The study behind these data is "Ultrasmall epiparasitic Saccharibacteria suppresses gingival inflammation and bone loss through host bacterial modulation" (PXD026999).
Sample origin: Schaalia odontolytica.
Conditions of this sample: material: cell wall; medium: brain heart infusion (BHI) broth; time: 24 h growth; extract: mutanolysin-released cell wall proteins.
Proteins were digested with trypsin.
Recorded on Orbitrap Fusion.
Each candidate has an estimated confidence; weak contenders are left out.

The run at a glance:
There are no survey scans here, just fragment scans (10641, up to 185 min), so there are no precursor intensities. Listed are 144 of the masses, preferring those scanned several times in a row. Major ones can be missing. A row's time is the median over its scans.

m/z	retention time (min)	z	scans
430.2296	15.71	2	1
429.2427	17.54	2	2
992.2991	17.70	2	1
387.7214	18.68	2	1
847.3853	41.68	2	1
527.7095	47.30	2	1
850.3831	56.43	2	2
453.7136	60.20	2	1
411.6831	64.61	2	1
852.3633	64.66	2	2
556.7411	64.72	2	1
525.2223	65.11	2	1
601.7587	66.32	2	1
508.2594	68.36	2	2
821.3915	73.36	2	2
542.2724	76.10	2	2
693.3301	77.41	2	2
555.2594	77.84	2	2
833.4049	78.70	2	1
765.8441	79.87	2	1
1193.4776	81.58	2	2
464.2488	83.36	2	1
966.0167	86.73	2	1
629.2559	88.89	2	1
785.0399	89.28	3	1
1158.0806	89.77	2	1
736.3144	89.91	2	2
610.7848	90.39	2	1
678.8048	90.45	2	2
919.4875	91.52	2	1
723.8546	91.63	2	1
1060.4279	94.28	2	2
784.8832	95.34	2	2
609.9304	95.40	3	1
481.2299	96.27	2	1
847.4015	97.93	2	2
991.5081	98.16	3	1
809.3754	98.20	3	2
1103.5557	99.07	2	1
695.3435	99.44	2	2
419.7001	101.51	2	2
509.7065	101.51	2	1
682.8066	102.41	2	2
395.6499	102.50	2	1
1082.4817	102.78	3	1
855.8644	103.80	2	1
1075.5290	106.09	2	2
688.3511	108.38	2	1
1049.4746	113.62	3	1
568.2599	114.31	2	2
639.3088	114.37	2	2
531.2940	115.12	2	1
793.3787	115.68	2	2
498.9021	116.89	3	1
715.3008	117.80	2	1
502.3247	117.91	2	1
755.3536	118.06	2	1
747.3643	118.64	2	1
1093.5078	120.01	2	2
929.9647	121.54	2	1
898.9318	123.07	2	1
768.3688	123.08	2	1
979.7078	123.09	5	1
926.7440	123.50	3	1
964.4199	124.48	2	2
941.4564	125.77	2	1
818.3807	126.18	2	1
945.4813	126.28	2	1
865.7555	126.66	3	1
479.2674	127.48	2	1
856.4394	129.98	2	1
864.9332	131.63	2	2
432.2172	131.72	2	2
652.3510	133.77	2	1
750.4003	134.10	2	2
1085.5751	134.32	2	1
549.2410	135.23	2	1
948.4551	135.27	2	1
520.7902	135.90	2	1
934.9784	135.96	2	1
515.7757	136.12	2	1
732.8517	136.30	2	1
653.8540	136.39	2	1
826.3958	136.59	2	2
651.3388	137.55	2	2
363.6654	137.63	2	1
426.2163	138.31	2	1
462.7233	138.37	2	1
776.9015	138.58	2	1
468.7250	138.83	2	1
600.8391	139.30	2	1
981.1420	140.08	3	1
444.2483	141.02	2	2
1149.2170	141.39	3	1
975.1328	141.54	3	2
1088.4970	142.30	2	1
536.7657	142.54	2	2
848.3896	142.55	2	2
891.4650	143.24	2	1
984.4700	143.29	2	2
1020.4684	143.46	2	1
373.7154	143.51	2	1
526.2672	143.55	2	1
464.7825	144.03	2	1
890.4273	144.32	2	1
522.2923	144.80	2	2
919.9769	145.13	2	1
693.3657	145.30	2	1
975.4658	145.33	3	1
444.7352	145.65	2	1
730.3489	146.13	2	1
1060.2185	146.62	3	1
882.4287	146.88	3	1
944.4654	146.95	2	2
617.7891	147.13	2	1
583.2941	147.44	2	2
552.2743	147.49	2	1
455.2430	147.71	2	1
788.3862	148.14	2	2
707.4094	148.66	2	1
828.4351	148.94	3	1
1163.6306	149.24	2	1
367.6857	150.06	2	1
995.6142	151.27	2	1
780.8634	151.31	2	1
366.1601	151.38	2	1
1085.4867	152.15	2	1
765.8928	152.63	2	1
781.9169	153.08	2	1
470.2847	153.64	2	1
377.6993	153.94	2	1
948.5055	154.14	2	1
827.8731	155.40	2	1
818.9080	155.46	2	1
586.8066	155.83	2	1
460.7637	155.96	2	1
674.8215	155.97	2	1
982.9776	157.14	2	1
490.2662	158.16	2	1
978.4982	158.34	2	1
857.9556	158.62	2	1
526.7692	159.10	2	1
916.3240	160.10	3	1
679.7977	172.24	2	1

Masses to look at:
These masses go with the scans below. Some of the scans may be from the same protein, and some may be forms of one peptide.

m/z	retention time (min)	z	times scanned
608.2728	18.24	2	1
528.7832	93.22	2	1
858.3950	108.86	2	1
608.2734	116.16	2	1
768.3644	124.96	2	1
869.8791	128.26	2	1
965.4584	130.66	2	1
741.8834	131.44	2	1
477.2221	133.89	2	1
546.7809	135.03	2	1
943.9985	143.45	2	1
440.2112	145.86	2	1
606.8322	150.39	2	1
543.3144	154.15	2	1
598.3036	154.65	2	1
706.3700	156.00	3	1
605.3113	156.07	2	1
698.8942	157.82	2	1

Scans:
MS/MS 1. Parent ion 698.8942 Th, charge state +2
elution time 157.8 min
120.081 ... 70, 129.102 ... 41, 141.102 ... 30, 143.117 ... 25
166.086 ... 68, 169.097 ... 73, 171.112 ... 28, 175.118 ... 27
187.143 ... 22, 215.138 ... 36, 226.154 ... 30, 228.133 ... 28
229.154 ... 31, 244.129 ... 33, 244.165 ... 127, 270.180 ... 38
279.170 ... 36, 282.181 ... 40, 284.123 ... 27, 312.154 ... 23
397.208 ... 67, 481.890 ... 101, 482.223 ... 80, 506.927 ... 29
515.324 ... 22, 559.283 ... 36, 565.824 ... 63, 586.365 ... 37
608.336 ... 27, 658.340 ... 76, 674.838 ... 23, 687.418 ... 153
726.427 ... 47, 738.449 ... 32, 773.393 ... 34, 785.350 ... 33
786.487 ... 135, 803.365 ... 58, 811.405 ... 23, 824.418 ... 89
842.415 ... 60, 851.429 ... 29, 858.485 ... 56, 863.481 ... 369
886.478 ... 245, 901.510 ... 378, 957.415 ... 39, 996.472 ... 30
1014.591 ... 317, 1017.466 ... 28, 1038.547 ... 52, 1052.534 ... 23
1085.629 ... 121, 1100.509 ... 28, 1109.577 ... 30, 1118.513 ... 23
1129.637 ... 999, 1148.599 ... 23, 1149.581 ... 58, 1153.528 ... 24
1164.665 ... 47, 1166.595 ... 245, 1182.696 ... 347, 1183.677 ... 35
Peaks accounted for:
175.118 → y1
586.365 → y5
687.418 → y6
786.487 → y7
901.510 → y8
1014.591 → y9
1085.629 → y10
1182.696 → y11
312.154 → b3
811.405 → b8
1038.547 → b10
1109.577 → b11
1164.665 → y11-H2O
282.181 → int(PAL)
284.123 → int(DPA)
397.208 → int(DPAL)
Putative IDs:
1) VDPALDVTNLAIR | 99%
Protein: DUF2437 domain-containing protein (FOC40_07850, A0A857A846)

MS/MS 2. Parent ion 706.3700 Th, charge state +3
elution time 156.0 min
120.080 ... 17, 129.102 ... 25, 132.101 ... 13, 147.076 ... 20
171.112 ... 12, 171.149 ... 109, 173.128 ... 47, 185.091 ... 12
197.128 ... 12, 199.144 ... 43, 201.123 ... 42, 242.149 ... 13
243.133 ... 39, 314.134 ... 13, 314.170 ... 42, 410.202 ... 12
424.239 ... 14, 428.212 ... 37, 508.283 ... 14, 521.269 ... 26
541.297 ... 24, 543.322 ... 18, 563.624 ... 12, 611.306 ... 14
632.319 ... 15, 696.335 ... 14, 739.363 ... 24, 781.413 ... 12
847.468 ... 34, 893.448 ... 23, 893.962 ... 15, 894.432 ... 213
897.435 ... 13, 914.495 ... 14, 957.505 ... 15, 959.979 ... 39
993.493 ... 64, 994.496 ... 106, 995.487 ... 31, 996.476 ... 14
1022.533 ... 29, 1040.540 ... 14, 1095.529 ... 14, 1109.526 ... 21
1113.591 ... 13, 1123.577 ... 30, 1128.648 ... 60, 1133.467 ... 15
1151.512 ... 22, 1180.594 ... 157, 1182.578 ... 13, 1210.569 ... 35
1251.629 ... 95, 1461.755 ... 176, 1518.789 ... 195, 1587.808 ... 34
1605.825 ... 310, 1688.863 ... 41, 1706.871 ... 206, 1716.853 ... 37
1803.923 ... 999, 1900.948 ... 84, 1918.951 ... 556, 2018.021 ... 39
Peaks accounted for:
696.335 → y6
894.432 → y8
1022.533 → y9
1123.577 → y10
1180.594 → y11
1251.629 → y12
1518.789 → y15
1605.825 → y16
1706.871 → y17
1803.923 → y18
1918.951 → y19
959.979 → y19^2
2018.021 → y20
199.144 → b2
314.170 → b3
1587.808 → y16-H2O
1688.863 → y17-H2O
1900.948 → y19-H2O
171.149 → a2
242.149 → int(LAG)
314.134 → int(DPT)
Putative IDs:
1) VVDPTSGPLAGTKPTEAYTGR | 99%
Protein: Collagen-binding protein (APY09_01955, A0A0V8RYL5)

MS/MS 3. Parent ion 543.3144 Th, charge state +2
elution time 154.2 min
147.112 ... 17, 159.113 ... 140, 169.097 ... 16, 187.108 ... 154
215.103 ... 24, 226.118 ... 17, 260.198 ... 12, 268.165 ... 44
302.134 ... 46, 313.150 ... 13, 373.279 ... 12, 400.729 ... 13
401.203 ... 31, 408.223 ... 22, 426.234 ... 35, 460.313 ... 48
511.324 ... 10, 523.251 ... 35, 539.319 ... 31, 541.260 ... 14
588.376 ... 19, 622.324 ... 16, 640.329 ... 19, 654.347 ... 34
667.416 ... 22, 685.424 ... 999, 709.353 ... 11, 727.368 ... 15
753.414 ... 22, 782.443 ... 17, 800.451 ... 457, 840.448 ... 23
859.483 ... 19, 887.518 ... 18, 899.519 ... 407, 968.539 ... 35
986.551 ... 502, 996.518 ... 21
Peaks accounted for:
147.112 → y1
260.198 → y2
373.279 → y3
460.313 → y4
588.376 → y5
685.424 → y6
800.451 → y7
400.729 → y7^2
899.519 → y8
986.551 → y9
187.108 → b2
401.203 → b4
667.416 → y6-H2O
782.443 → y7-H2O
968.539 → y9-H2O
169.097 → b2-H2O
268.165 → b3-H2O
159.113 → a2
215.103 → int(VD)
226.118 → int(PQ)
302.134 → int(SVD)
313.150 → int(PQS)
426.234 → int(PQSL)
539.319 → int(PQSLL)
Putative IDs:
1) VSVDPQSLLK | 99%
Protein: Collagen-binding protein (APY09_01955, A0A0V8RYL5)

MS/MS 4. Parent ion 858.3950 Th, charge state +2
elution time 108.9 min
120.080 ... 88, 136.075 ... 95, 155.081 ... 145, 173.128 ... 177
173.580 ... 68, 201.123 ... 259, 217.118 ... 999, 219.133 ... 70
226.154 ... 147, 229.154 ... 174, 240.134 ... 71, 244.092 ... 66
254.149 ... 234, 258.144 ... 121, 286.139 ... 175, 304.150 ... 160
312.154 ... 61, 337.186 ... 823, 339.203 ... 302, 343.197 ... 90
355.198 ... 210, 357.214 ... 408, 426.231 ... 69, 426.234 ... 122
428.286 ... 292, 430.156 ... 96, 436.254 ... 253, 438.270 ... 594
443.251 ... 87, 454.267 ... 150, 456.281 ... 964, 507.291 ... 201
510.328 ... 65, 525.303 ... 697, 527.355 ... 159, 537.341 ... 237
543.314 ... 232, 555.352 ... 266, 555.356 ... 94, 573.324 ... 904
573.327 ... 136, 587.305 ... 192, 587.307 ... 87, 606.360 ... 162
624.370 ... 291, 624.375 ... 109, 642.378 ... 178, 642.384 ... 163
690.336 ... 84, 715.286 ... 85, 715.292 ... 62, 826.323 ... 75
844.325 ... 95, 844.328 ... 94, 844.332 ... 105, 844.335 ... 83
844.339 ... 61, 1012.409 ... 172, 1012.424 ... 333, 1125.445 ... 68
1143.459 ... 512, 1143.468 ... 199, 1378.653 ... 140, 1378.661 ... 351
Peaks accounted for:
219.133 → y2
573.324 → y6
286.139 → b3
715.292 → b7
844.332 → b8
1012.424 → b10
1143.459 → b11
201.123 → y2-H2O
826.323 → b8-H2O
1125.445 → b11-H2O
258.144 → a3
Putative IDs:
1) DGIQDADEPAMPGVTVT | 90%
Protein: Collagen-binding protein (APY09_01955, A0A0V8RYL5)

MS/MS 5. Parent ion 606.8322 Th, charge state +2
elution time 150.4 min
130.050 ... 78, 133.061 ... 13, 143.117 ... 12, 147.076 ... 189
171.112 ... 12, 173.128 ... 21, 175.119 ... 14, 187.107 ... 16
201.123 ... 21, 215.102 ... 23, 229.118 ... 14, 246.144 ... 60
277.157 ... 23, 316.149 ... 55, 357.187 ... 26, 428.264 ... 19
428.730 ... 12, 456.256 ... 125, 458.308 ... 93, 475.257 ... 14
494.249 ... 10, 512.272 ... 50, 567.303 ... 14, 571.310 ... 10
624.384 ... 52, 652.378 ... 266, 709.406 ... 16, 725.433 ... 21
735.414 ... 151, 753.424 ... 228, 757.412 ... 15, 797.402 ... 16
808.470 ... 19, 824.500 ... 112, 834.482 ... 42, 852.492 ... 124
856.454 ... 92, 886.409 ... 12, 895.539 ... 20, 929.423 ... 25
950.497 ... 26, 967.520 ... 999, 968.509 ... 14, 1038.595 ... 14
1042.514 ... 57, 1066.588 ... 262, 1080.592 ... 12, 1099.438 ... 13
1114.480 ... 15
Peaks accounted for:
147.076 → y1
246.144 → y2
757.412 → y7
357.187 → b3
456.256 → b4
277.157 → b5^2
652.378 → b6
753.424 → b7
852.492 → b8
967.520 → b9
1066.588 → b10
130.050 → y1-NH3
229.118 → y2-NH3
735.414 → b7-H2O
834.482 → b8-H2O
950.497 → b9-NH3
475.257 → b9-H2O^2
428.264 → a4
624.384 → a6
725.433 → a7
824.500 → a8
1038.595 → a10
173.128 → int(VT-CO)
187.107 → int(VD-CO)
201.123 → int(VT)
215.102 → int(VD)
316.149 → int(TVD)
512.272 → int(PVTVD)
Putative IDs:
1) RAEVPVTVDVQ | 99%
Protein: Small ribosomal subunit protein uS4 (rpsD, A0A0V8RQP6)

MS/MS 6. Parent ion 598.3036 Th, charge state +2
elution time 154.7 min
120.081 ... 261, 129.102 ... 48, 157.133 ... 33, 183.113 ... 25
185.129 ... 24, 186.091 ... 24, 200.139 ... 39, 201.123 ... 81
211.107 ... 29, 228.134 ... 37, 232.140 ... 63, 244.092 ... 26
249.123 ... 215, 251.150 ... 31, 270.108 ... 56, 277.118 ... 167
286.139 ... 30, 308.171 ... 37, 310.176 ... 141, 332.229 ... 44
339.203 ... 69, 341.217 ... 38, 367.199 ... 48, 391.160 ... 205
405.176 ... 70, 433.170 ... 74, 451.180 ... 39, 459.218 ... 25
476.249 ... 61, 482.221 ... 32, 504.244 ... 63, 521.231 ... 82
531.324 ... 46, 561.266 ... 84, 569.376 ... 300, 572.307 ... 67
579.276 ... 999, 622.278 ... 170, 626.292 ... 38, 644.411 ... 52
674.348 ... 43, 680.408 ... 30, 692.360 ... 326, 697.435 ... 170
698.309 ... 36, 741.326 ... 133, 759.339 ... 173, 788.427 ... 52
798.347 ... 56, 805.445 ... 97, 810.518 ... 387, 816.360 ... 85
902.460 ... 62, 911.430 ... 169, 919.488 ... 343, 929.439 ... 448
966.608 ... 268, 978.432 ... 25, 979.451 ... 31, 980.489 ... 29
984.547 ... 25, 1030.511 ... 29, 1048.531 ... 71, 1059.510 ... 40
Peaks accounted for:
310.176 → y2
482.221 → y4
579.276 → y5
692.360 → y6
805.445 → y7
919.488 → y8
1048.531 → y9
277.118 → b2
391.160 → b3
504.244 → b4
129.102 → y1-H2O
561.266 → y5-H2O
674.348 → y6-H2O
902.460 → y8-NH3
1030.511 → y9-H2O
249.123 → a2
476.249 → a4
200.139 → int(NL-CO)
228.134 → int(NL)
244.092 → int(EN)
270.108 → int(PGD)
341.217 → int(NLL)
433.170 → int(PGDY)
120.081 → immonium F
Putative IDs:
1) FENLLPGDYK | 99%
Protein: Collagen-binding protein (APY09_01955, A0A0V8RYL5)

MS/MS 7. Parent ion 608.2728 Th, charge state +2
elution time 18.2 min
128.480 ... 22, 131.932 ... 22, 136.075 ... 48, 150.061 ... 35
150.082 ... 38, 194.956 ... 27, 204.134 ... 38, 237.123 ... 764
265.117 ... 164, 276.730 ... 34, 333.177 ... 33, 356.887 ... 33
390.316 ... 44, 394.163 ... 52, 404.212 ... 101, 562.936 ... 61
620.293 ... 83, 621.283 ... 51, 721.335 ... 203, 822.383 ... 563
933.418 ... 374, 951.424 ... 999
Peaks accounted for:
204.134 → y2
333.177 → y3
404.212 → y4
620.293 → y6
721.335 → y7
822.383 → y8
951.424 → y9
265.117 → b2
394.163 → b3
933.418 → y9-H2O
237.123 → a2
136.075 → immonium Y
Putative IDs:
1) TYETTTDAEGK | 99%
Protein: Collagen-binding protein (APY09_01955, A0A0V8RYL5)

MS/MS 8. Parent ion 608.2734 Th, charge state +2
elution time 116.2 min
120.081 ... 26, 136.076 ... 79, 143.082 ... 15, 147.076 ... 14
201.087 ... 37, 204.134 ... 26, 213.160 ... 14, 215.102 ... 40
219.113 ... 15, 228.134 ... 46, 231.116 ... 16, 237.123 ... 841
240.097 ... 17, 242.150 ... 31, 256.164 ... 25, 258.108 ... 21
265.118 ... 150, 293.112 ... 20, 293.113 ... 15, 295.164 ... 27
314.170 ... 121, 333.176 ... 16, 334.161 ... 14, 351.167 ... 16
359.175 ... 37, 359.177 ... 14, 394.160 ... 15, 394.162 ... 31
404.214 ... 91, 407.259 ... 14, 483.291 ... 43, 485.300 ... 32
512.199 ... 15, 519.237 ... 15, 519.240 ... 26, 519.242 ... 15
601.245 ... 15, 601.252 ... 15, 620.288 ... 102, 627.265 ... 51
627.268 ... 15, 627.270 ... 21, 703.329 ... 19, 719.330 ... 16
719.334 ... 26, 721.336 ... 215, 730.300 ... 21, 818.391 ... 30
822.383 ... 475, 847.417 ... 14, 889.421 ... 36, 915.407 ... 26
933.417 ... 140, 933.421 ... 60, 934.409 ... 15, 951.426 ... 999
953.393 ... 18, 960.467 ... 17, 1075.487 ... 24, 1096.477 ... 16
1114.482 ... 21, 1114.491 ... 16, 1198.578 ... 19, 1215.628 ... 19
Same precursor as scan 7, but 98 min later. The peaks in common include scan 7's b3, y2, y3, y4, y6, y7, y8 and y9.
Peaks accounted for:
204.134 → y2
333.176 → y3
404.214 → y4
519.242 → y5
620.288 → y6
721.336 → y7
822.383 → y8
951.426 → y9
1114.491 → y10
265.118 → b2
394.162 → b3
703.329 → y7-H2O
933.417 → y9-H2O
1096.477 → y10-H2O
237.123 → a2
201.087 → int(AE)
240.097 → int(AEG-H2O)
258.108 → int(AEG)
293.113 → int(YE)
136.076 → immonium Y
Putative IDs:
1) TYETTTDAEGK | 99%
Protein: Collagen-binding protein (APY09_01955, A0A0V8RYL5)

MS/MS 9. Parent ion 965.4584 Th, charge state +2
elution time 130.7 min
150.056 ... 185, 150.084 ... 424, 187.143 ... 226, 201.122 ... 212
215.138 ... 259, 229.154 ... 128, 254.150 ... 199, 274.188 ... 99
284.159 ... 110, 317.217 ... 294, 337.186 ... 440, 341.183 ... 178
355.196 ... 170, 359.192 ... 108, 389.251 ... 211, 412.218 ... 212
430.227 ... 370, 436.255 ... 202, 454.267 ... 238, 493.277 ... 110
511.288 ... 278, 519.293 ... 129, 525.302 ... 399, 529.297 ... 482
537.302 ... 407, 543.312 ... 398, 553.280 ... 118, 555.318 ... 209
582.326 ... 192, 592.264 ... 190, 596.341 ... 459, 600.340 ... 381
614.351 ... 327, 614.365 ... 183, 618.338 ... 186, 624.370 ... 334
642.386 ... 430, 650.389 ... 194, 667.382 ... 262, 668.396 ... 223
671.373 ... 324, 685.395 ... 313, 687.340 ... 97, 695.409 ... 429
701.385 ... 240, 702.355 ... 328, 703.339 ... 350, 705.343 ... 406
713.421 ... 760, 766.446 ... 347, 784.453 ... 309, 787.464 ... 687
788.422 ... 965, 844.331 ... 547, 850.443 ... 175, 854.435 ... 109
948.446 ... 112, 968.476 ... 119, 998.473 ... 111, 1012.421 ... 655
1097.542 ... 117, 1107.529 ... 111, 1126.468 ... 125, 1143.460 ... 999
Against scan 4, the neutral mass is about 214.13 Da heavier. Shared peaks include that scan's b8, b10 and b11. Shifted by that mass: scan 4's y6 to 787.464 (y8 here).
Peaks accounted for:
787.464 → y8
844.331 → b8
1012.421 → b10
1143.460 → b11
215.138 → y2-H2O
Putative IDs:
1) DGIQDADEPAMPGVTVTLT | 60%
Protein: Collagen-binding protein (APY09_01955, A0A0V8RYL5), if the peptide is right

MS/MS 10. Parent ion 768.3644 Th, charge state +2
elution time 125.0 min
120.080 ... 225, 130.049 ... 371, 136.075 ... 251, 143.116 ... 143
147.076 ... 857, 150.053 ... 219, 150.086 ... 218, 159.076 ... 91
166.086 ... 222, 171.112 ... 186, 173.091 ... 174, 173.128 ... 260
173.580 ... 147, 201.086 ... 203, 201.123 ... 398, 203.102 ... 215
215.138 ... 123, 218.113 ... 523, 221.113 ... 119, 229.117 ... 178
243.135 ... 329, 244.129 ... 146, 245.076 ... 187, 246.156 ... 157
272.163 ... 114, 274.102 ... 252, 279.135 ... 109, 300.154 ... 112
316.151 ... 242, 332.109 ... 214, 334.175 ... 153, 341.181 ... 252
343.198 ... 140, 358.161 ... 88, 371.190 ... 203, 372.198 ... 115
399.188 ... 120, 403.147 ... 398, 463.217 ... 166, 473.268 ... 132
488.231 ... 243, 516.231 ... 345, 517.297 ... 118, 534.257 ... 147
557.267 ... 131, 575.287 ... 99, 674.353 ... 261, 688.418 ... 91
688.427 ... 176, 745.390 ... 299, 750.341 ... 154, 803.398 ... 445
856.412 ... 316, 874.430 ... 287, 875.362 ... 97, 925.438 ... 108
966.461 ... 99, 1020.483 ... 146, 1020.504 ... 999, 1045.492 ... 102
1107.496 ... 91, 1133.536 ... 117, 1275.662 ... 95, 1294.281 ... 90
Peaks accounted for:
147.076 → y1
218.113 → y2
1020.504 → y10
159.076 → b2
274.102 → b3
403.147 → b4
516.231 → b5
856.412 → b9
130.049 → y1-NH3
201.086 → y2-NH3
575.287 → y5-H2O
925.438 → b10-H2O
244.129 → int(SGV)
300.154 → int(VEA)
332.109 → int(SDE)
334.175 → int(VSF)
341.181 → int(PSGV)
358.161 → int(DEL)
463.217 → int(SFVE)
120.080 → immonium F
Putative IDs:
1) ASDELPSGVSFVEAQ | 99%
Protein: Collagen-binding protein (APY09_01955, A0A0V8RYL5)

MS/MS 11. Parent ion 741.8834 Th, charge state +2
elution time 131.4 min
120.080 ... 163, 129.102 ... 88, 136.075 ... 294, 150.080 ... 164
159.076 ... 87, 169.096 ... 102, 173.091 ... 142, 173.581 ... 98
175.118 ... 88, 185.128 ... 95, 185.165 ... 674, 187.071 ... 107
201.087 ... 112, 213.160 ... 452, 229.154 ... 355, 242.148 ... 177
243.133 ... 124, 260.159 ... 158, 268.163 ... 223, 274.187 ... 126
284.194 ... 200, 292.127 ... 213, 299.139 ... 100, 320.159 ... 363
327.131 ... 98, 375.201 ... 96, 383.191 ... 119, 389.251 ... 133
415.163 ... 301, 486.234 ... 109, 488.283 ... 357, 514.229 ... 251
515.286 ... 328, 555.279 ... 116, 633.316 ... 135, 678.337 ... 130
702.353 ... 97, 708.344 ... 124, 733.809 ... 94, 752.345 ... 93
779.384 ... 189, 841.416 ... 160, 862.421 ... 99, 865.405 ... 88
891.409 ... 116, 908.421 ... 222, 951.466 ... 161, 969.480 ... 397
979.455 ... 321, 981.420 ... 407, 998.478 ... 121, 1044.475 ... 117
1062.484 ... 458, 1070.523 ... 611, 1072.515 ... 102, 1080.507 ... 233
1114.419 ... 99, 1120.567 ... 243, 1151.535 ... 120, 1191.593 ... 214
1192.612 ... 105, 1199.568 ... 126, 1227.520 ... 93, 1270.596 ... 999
Peaks accounted for:
841.416 → y9
969.480 → y11
1070.523 → y12
1199.568 → y13
1270.596 → y14
213.160 → b2
284.194 → b3
1120.567 → b12
1191.593 → b13
173.091 → y2-H2O
951.466 → y11-H2O
185.165 → a2
Putative IDs:
1) VIAETGAGQHGVATAT | 90%
Protein: Tryptophan synthase beta chain (trpB, A0A2X0VGB2)

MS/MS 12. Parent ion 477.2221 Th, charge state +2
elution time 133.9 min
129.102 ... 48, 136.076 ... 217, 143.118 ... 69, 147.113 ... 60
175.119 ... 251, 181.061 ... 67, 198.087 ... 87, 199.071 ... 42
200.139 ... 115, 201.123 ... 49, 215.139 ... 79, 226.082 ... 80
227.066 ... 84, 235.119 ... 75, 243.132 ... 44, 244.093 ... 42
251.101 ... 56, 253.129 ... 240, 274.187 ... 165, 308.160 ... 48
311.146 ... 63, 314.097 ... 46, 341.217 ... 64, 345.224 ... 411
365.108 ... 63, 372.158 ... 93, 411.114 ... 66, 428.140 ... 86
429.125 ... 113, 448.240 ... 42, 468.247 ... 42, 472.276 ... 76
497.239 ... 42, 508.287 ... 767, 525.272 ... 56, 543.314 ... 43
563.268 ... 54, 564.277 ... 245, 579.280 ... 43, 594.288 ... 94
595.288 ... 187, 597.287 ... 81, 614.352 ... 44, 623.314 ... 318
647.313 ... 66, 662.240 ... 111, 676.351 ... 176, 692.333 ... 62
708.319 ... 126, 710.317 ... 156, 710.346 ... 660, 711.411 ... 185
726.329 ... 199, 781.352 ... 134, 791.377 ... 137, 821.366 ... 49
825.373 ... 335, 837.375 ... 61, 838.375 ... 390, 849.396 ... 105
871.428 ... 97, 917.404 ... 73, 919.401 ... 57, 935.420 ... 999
Peaks accounted for:
175.119 → y1
274.187 → y2
345.224 → y3
508.287 → y4
623.314 → y5
710.346 → y6
825.373 → y7
244.093 → b2
692.333 → y6-H2O
226.082 → b2-H2O
227.066 → b2-NH3
314.097 → b3-NH3
428.140 → b4-H2O
429.125 → b4-NH3
662.240 → b6-H2O
136.076 → immonium Y
Putative IDs:
1) QDSDYAVR | 99%
Protein: Small ribosomal subunit protein uS4 (rpsD, A0A0V8RQP6)

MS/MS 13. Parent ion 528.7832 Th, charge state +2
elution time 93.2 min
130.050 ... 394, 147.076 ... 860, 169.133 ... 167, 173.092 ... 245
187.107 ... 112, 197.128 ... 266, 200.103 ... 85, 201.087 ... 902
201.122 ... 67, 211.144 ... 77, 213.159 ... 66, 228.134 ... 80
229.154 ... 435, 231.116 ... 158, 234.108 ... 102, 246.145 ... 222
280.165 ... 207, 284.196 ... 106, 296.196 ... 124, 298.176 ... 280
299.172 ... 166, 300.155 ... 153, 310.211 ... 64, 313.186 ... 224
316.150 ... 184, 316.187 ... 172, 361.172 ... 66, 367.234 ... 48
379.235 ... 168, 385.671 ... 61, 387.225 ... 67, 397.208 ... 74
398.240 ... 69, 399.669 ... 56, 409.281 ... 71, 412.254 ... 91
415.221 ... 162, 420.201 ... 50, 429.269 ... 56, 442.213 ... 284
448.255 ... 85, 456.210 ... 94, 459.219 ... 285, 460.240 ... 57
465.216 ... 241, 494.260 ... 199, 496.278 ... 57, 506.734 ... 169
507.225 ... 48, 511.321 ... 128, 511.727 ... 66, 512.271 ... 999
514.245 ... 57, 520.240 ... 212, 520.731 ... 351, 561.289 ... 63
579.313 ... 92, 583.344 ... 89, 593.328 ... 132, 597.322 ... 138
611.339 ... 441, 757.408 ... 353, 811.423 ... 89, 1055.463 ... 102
Compared with scan 5, the neutral mass is about 156.10 Da lighter. Shared peaks include that scan's y1, y2 and y7. Moved by the same mass: scan 5's b3 to 201.087 (b2 here), b4 to 300.155 (b3 here), b6 to 496.278 (b5 here), b7 to 597.322 (b6 here), b9 to 811.423 (b8 here).
Peaks accounted for:
147.076 → y1
246.145 → y2
361.172 → y3
460.240 → y4
561.289 → y5
757.408 → y7
201.087 → b2
300.155 → b3
397.208 → b4
496.278 → b5
597.322 → b6
811.423 → b8
130.050 → y1-NH3
228.134 → y2-H2O
579.313 → b6-H2O
173.092 → a2
280.165 → int(PVT-H2O)
296.196 → int(VPV)
298.176 → int(PVT)
316.150 → int(TVD)
415.221 → int(VTVD)
512.271 → int(PVTVD)
611.339 → int(PVTVDV)
Putative IDs:
1) AEVPVTVDVQ | 99%
Protein: Small ribosomal subunit protein uS4 (rpsD, A0A0V8RQP6)

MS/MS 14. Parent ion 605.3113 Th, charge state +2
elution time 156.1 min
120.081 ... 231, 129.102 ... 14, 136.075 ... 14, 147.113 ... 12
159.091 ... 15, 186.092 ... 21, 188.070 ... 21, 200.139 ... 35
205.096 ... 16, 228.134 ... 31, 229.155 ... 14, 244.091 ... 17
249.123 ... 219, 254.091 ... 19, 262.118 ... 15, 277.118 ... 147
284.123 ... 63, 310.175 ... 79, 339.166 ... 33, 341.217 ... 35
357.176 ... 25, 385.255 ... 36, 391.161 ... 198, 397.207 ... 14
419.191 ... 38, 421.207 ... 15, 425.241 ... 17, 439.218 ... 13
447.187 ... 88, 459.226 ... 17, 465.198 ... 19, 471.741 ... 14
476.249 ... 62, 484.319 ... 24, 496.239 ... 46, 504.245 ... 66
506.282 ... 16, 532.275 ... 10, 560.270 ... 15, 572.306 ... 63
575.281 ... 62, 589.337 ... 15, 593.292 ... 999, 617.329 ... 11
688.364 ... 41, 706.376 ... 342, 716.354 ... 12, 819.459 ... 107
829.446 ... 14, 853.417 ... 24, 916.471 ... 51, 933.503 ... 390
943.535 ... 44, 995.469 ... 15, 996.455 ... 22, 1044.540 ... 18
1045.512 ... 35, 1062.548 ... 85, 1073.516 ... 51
Peaks accounted for:
147.113 → y1
310.175 → y2
439.218 → y3
496.239 → y4
593.292 → y5
706.376 → y6
819.459 → y7
933.503 → y8
1062.548 → y9
277.118 → b2
391.161 → b3
504.245 → b4
617.329 → b5
129.102 → y1-H2O
421.207 → y3-H2O
575.281 → y5-H2O
688.364 → y6-H2O
916.471 → y8-NH3
1044.540 → y9-H2O
249.123 → a2
476.249 → a4
589.337 → a5
200.139 → int(NL-CO)
228.134 → int(NL)
244.091 → int(EN)
284.123 → int(PGE)
339.166 → int(ENL-H2O)
341.217 → int(NLL)
357.176 → int(ENL)
397.207 → int(LPGE)
447.187 → int(PGEY)
120.081 → immonium F
136.075 → immonium Y
Putative IDs:
1) FENLLPGEYK | 99%
Protein: Collagen-binding protein (APY09_01955, A0A0V8RYL5)

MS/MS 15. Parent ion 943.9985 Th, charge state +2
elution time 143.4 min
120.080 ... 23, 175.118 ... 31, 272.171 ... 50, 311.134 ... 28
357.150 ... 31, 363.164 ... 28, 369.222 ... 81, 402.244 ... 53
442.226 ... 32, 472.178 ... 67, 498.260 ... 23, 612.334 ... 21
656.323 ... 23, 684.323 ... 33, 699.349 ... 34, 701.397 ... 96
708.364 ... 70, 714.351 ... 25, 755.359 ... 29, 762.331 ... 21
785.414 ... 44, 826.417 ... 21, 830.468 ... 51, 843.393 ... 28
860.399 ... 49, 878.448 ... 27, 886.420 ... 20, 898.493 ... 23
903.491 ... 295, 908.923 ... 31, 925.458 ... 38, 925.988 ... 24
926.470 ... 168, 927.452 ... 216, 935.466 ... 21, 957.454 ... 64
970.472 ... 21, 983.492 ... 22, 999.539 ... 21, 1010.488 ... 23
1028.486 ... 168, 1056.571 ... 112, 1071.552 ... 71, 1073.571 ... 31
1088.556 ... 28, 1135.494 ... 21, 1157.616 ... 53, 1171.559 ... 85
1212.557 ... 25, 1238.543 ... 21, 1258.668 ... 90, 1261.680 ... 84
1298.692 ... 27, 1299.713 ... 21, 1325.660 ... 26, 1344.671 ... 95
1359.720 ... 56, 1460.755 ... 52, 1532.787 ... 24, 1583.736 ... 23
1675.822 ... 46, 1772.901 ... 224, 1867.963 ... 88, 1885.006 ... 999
Peaks accounted for:
175.118 → y1
272.171 → y2
369.222 → y3
498.260 → y4
785.414 → y7
898.493 → y8
999.539 → y9
1056.571 → y10
1157.616 → y11
1258.668 → y12
1359.720 → y13
1460.755 → y14
1675.822 → y17
1772.901 → y18
878.448 → y18-NH3^2
970.472 → b11-H2O
Putative IDs:
1) LPGSATTTTGTITSVEPPR selected as M+1 | 99%
Protein: Efflux transporter, RND family, MFP subunit (NCTC9935_00355, A0A2X0VBD2)

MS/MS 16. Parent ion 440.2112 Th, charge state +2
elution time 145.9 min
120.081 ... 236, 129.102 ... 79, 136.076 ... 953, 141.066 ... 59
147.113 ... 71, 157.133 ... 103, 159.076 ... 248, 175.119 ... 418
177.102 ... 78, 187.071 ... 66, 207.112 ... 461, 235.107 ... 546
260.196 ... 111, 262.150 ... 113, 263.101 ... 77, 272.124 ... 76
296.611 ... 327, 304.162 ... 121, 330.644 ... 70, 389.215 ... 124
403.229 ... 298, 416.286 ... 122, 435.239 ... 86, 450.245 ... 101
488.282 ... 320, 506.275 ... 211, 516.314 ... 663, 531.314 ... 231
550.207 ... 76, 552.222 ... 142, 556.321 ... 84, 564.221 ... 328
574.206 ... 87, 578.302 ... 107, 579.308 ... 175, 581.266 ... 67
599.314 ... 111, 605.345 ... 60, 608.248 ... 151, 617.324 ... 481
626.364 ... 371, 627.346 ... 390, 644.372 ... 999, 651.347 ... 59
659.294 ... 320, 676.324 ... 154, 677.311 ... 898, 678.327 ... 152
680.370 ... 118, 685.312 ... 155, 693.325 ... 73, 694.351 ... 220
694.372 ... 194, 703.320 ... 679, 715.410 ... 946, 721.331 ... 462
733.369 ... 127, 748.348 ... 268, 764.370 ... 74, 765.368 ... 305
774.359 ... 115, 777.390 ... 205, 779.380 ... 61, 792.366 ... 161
Peaks accounted for:
175.119 → y1
389.215 → y3
488.282 → y4
617.324 → y5
263.101 → b2
599.314 → y5-H2O
235.107 → a2
120.081 → immonium F
Putative IDs:
1) DFEVVDR | 90%
Protein: Dihydrofolate synthase/folylpolyglutamate synthase (FOC40_05275, A0A857A7T6)

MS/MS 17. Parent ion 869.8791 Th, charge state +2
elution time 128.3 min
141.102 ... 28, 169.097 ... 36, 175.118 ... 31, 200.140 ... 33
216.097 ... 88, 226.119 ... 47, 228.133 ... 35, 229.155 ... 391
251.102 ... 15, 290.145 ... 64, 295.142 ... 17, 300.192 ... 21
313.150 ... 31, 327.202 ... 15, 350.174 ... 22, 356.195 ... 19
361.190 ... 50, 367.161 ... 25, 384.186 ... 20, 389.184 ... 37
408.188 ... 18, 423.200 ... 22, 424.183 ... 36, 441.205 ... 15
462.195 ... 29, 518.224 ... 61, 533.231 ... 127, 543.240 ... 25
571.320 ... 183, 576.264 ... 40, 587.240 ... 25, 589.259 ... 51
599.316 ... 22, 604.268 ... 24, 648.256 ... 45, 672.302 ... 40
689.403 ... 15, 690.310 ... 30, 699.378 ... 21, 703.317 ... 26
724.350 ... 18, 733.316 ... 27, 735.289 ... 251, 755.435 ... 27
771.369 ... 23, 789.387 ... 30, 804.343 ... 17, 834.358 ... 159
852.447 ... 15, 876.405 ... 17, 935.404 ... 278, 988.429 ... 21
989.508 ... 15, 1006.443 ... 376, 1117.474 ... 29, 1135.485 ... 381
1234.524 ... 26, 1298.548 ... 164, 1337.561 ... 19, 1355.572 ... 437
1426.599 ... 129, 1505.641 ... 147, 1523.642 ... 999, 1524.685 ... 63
Peaks accounted for:
175.118 → y1
290.145 → y2
462.195 → y4
533.231 → y5
648.256 → y6
735.289 → y7
834.358 → y8
935.404 → y9
1006.443 → y10
1135.485 → y11
1298.548 → y12
1355.572 → y13
1426.599 → y14
1523.642 → y15
216.097 → b2
313.150 → b3
384.186 → b4
441.205 → b5
604.268 → b6
733.316 → b7
804.343 → b8
988.429 → y10-H2O
1117.474 → y11-H2O
1337.561 → y13-H2O
1505.641 → y15-H2O
295.142 → b3-H2O
367.161 → b4-NH3
423.200 → b5-H2O
424.183 → b5-NH3
587.240 → b6-NH3
356.195 → a4
141.102 → int(PA-CO)
169.097 → int(PA)
226.119 → int(PAG)
389.184 → int(PAGY)
518.224 → int(PAGYE)
589.259 → int(PAGYEA)
Putative IDs:
1) TNPAGYEATVSDAGDDR | 99%
Protein: Collagen-binding protein (APY09_01955, A0A0V8RYL5)

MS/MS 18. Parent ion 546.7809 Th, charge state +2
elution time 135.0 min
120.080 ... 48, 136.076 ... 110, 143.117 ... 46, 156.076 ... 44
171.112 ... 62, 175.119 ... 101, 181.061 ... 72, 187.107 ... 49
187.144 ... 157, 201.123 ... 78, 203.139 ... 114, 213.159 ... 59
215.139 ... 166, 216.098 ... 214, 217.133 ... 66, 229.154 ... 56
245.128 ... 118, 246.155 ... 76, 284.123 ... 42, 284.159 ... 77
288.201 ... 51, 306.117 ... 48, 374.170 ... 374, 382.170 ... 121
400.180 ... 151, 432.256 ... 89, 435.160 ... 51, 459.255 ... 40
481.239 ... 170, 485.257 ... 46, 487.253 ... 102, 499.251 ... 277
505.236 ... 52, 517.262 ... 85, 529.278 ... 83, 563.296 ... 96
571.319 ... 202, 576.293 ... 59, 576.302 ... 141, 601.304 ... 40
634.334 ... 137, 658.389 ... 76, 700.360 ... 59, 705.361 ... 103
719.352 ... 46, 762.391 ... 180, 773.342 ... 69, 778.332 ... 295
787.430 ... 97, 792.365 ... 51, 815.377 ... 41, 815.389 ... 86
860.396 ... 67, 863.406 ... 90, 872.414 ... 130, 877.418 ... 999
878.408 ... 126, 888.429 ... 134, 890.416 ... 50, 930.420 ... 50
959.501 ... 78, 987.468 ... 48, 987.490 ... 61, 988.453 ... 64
Peaks accounted for:
203.139 → y2
576.302 → y5
216.098 → b2
517.262 → b5
890.416 → b8
400.180 → b4-H2O
499.251 → b5-H2O
872.414 → b8-H2O
120.080 → immonium F
Putative IDs:
1) SQTTVPFEIA | 50%
Protein: Small ribosomal subunit protein uS4 (rpsD, A0A0V8RQP6), if the peptide is right

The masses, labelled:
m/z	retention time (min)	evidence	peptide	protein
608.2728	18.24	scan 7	TYETTTDAEGK	Collagen-binding protein (A0A0V8RYL5)
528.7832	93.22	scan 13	AEVPVTVDVQ	rpsD
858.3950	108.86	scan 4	DGIQDADEPAMPGVTVT	Collagen-binding protein (A0A0V8RYL5)
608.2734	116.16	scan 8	TYETTTDAEGK	Collagen-binding protein (A0A0V8RYL5)
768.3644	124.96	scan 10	ASDELPSGVSFVEAQ	Collagen-binding protein (A0A0V8RYL5)
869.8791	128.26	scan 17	TNPAGYEATVSDAGDDR	Collagen-binding protein (A0A0V8RYL5)
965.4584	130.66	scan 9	DGIQDADEPAMPGVTVTLT (uncertain)	Collagen-binding protein (A0A0V8RYL5), if the peptide is right
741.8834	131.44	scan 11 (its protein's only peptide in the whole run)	VIAETGAGQHGVATAT	trpB (rests on one peptide)
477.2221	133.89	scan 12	QDSDYAVR	rpsD
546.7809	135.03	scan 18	SQTTVPFEIA (uncertain)	rpsD, if the peptide is right
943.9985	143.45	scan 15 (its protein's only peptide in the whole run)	LPGSATTTTGTITSVEPPR selected as M+1	Efflux transporter, RND family, MFP subunit (A0A2X0VBD2) (rests on one peptide)
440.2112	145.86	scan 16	DFEVVDR	Dihydrofolate synthase/folylpolyglutamate synthase (A0A857A7T6)
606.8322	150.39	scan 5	RAEVPVTVDVQ	rpsD
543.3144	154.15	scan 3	VSVDPQSLLK	Collagen-binding protein (A0A0V8RYL5)
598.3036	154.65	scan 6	FENLLPGDYK	Collagen-binding protein (A0A0V8RYL5)
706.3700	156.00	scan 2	VVDPTSGPLAGTKPTEAYTGR	Collagen-binding protein (A0A0V8RYL5)
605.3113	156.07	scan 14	FENLLPGEYK	Collagen-binding protein (A0A0V8RYL5)
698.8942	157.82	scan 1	VDPALDVTNLAIR	DUF2437 domain-containing protein (A0A857A846)

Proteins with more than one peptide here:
- Scans 2, 3, 4, 6, 7, 8, 10, 14 and 17: 8 peptides of Collagen-binding protein (APY09_01955, A0A0V8RYL5). These scans cover residues 1766-1786, 1826-1842, 1872-1881, 1885-1901, 1974-1984, 1987-2006 and 2115-2129 of its 2459 residues. Scan 9 may belong here too.
- Scans 5, 12 and 13: 3 peptides of Small ribosomal subunit protein uS4 (rpsD, A0A0V8RQP6). These scans cover residues 45-52 and 189-199 of its 207 residues. Scan 18 may belong here too.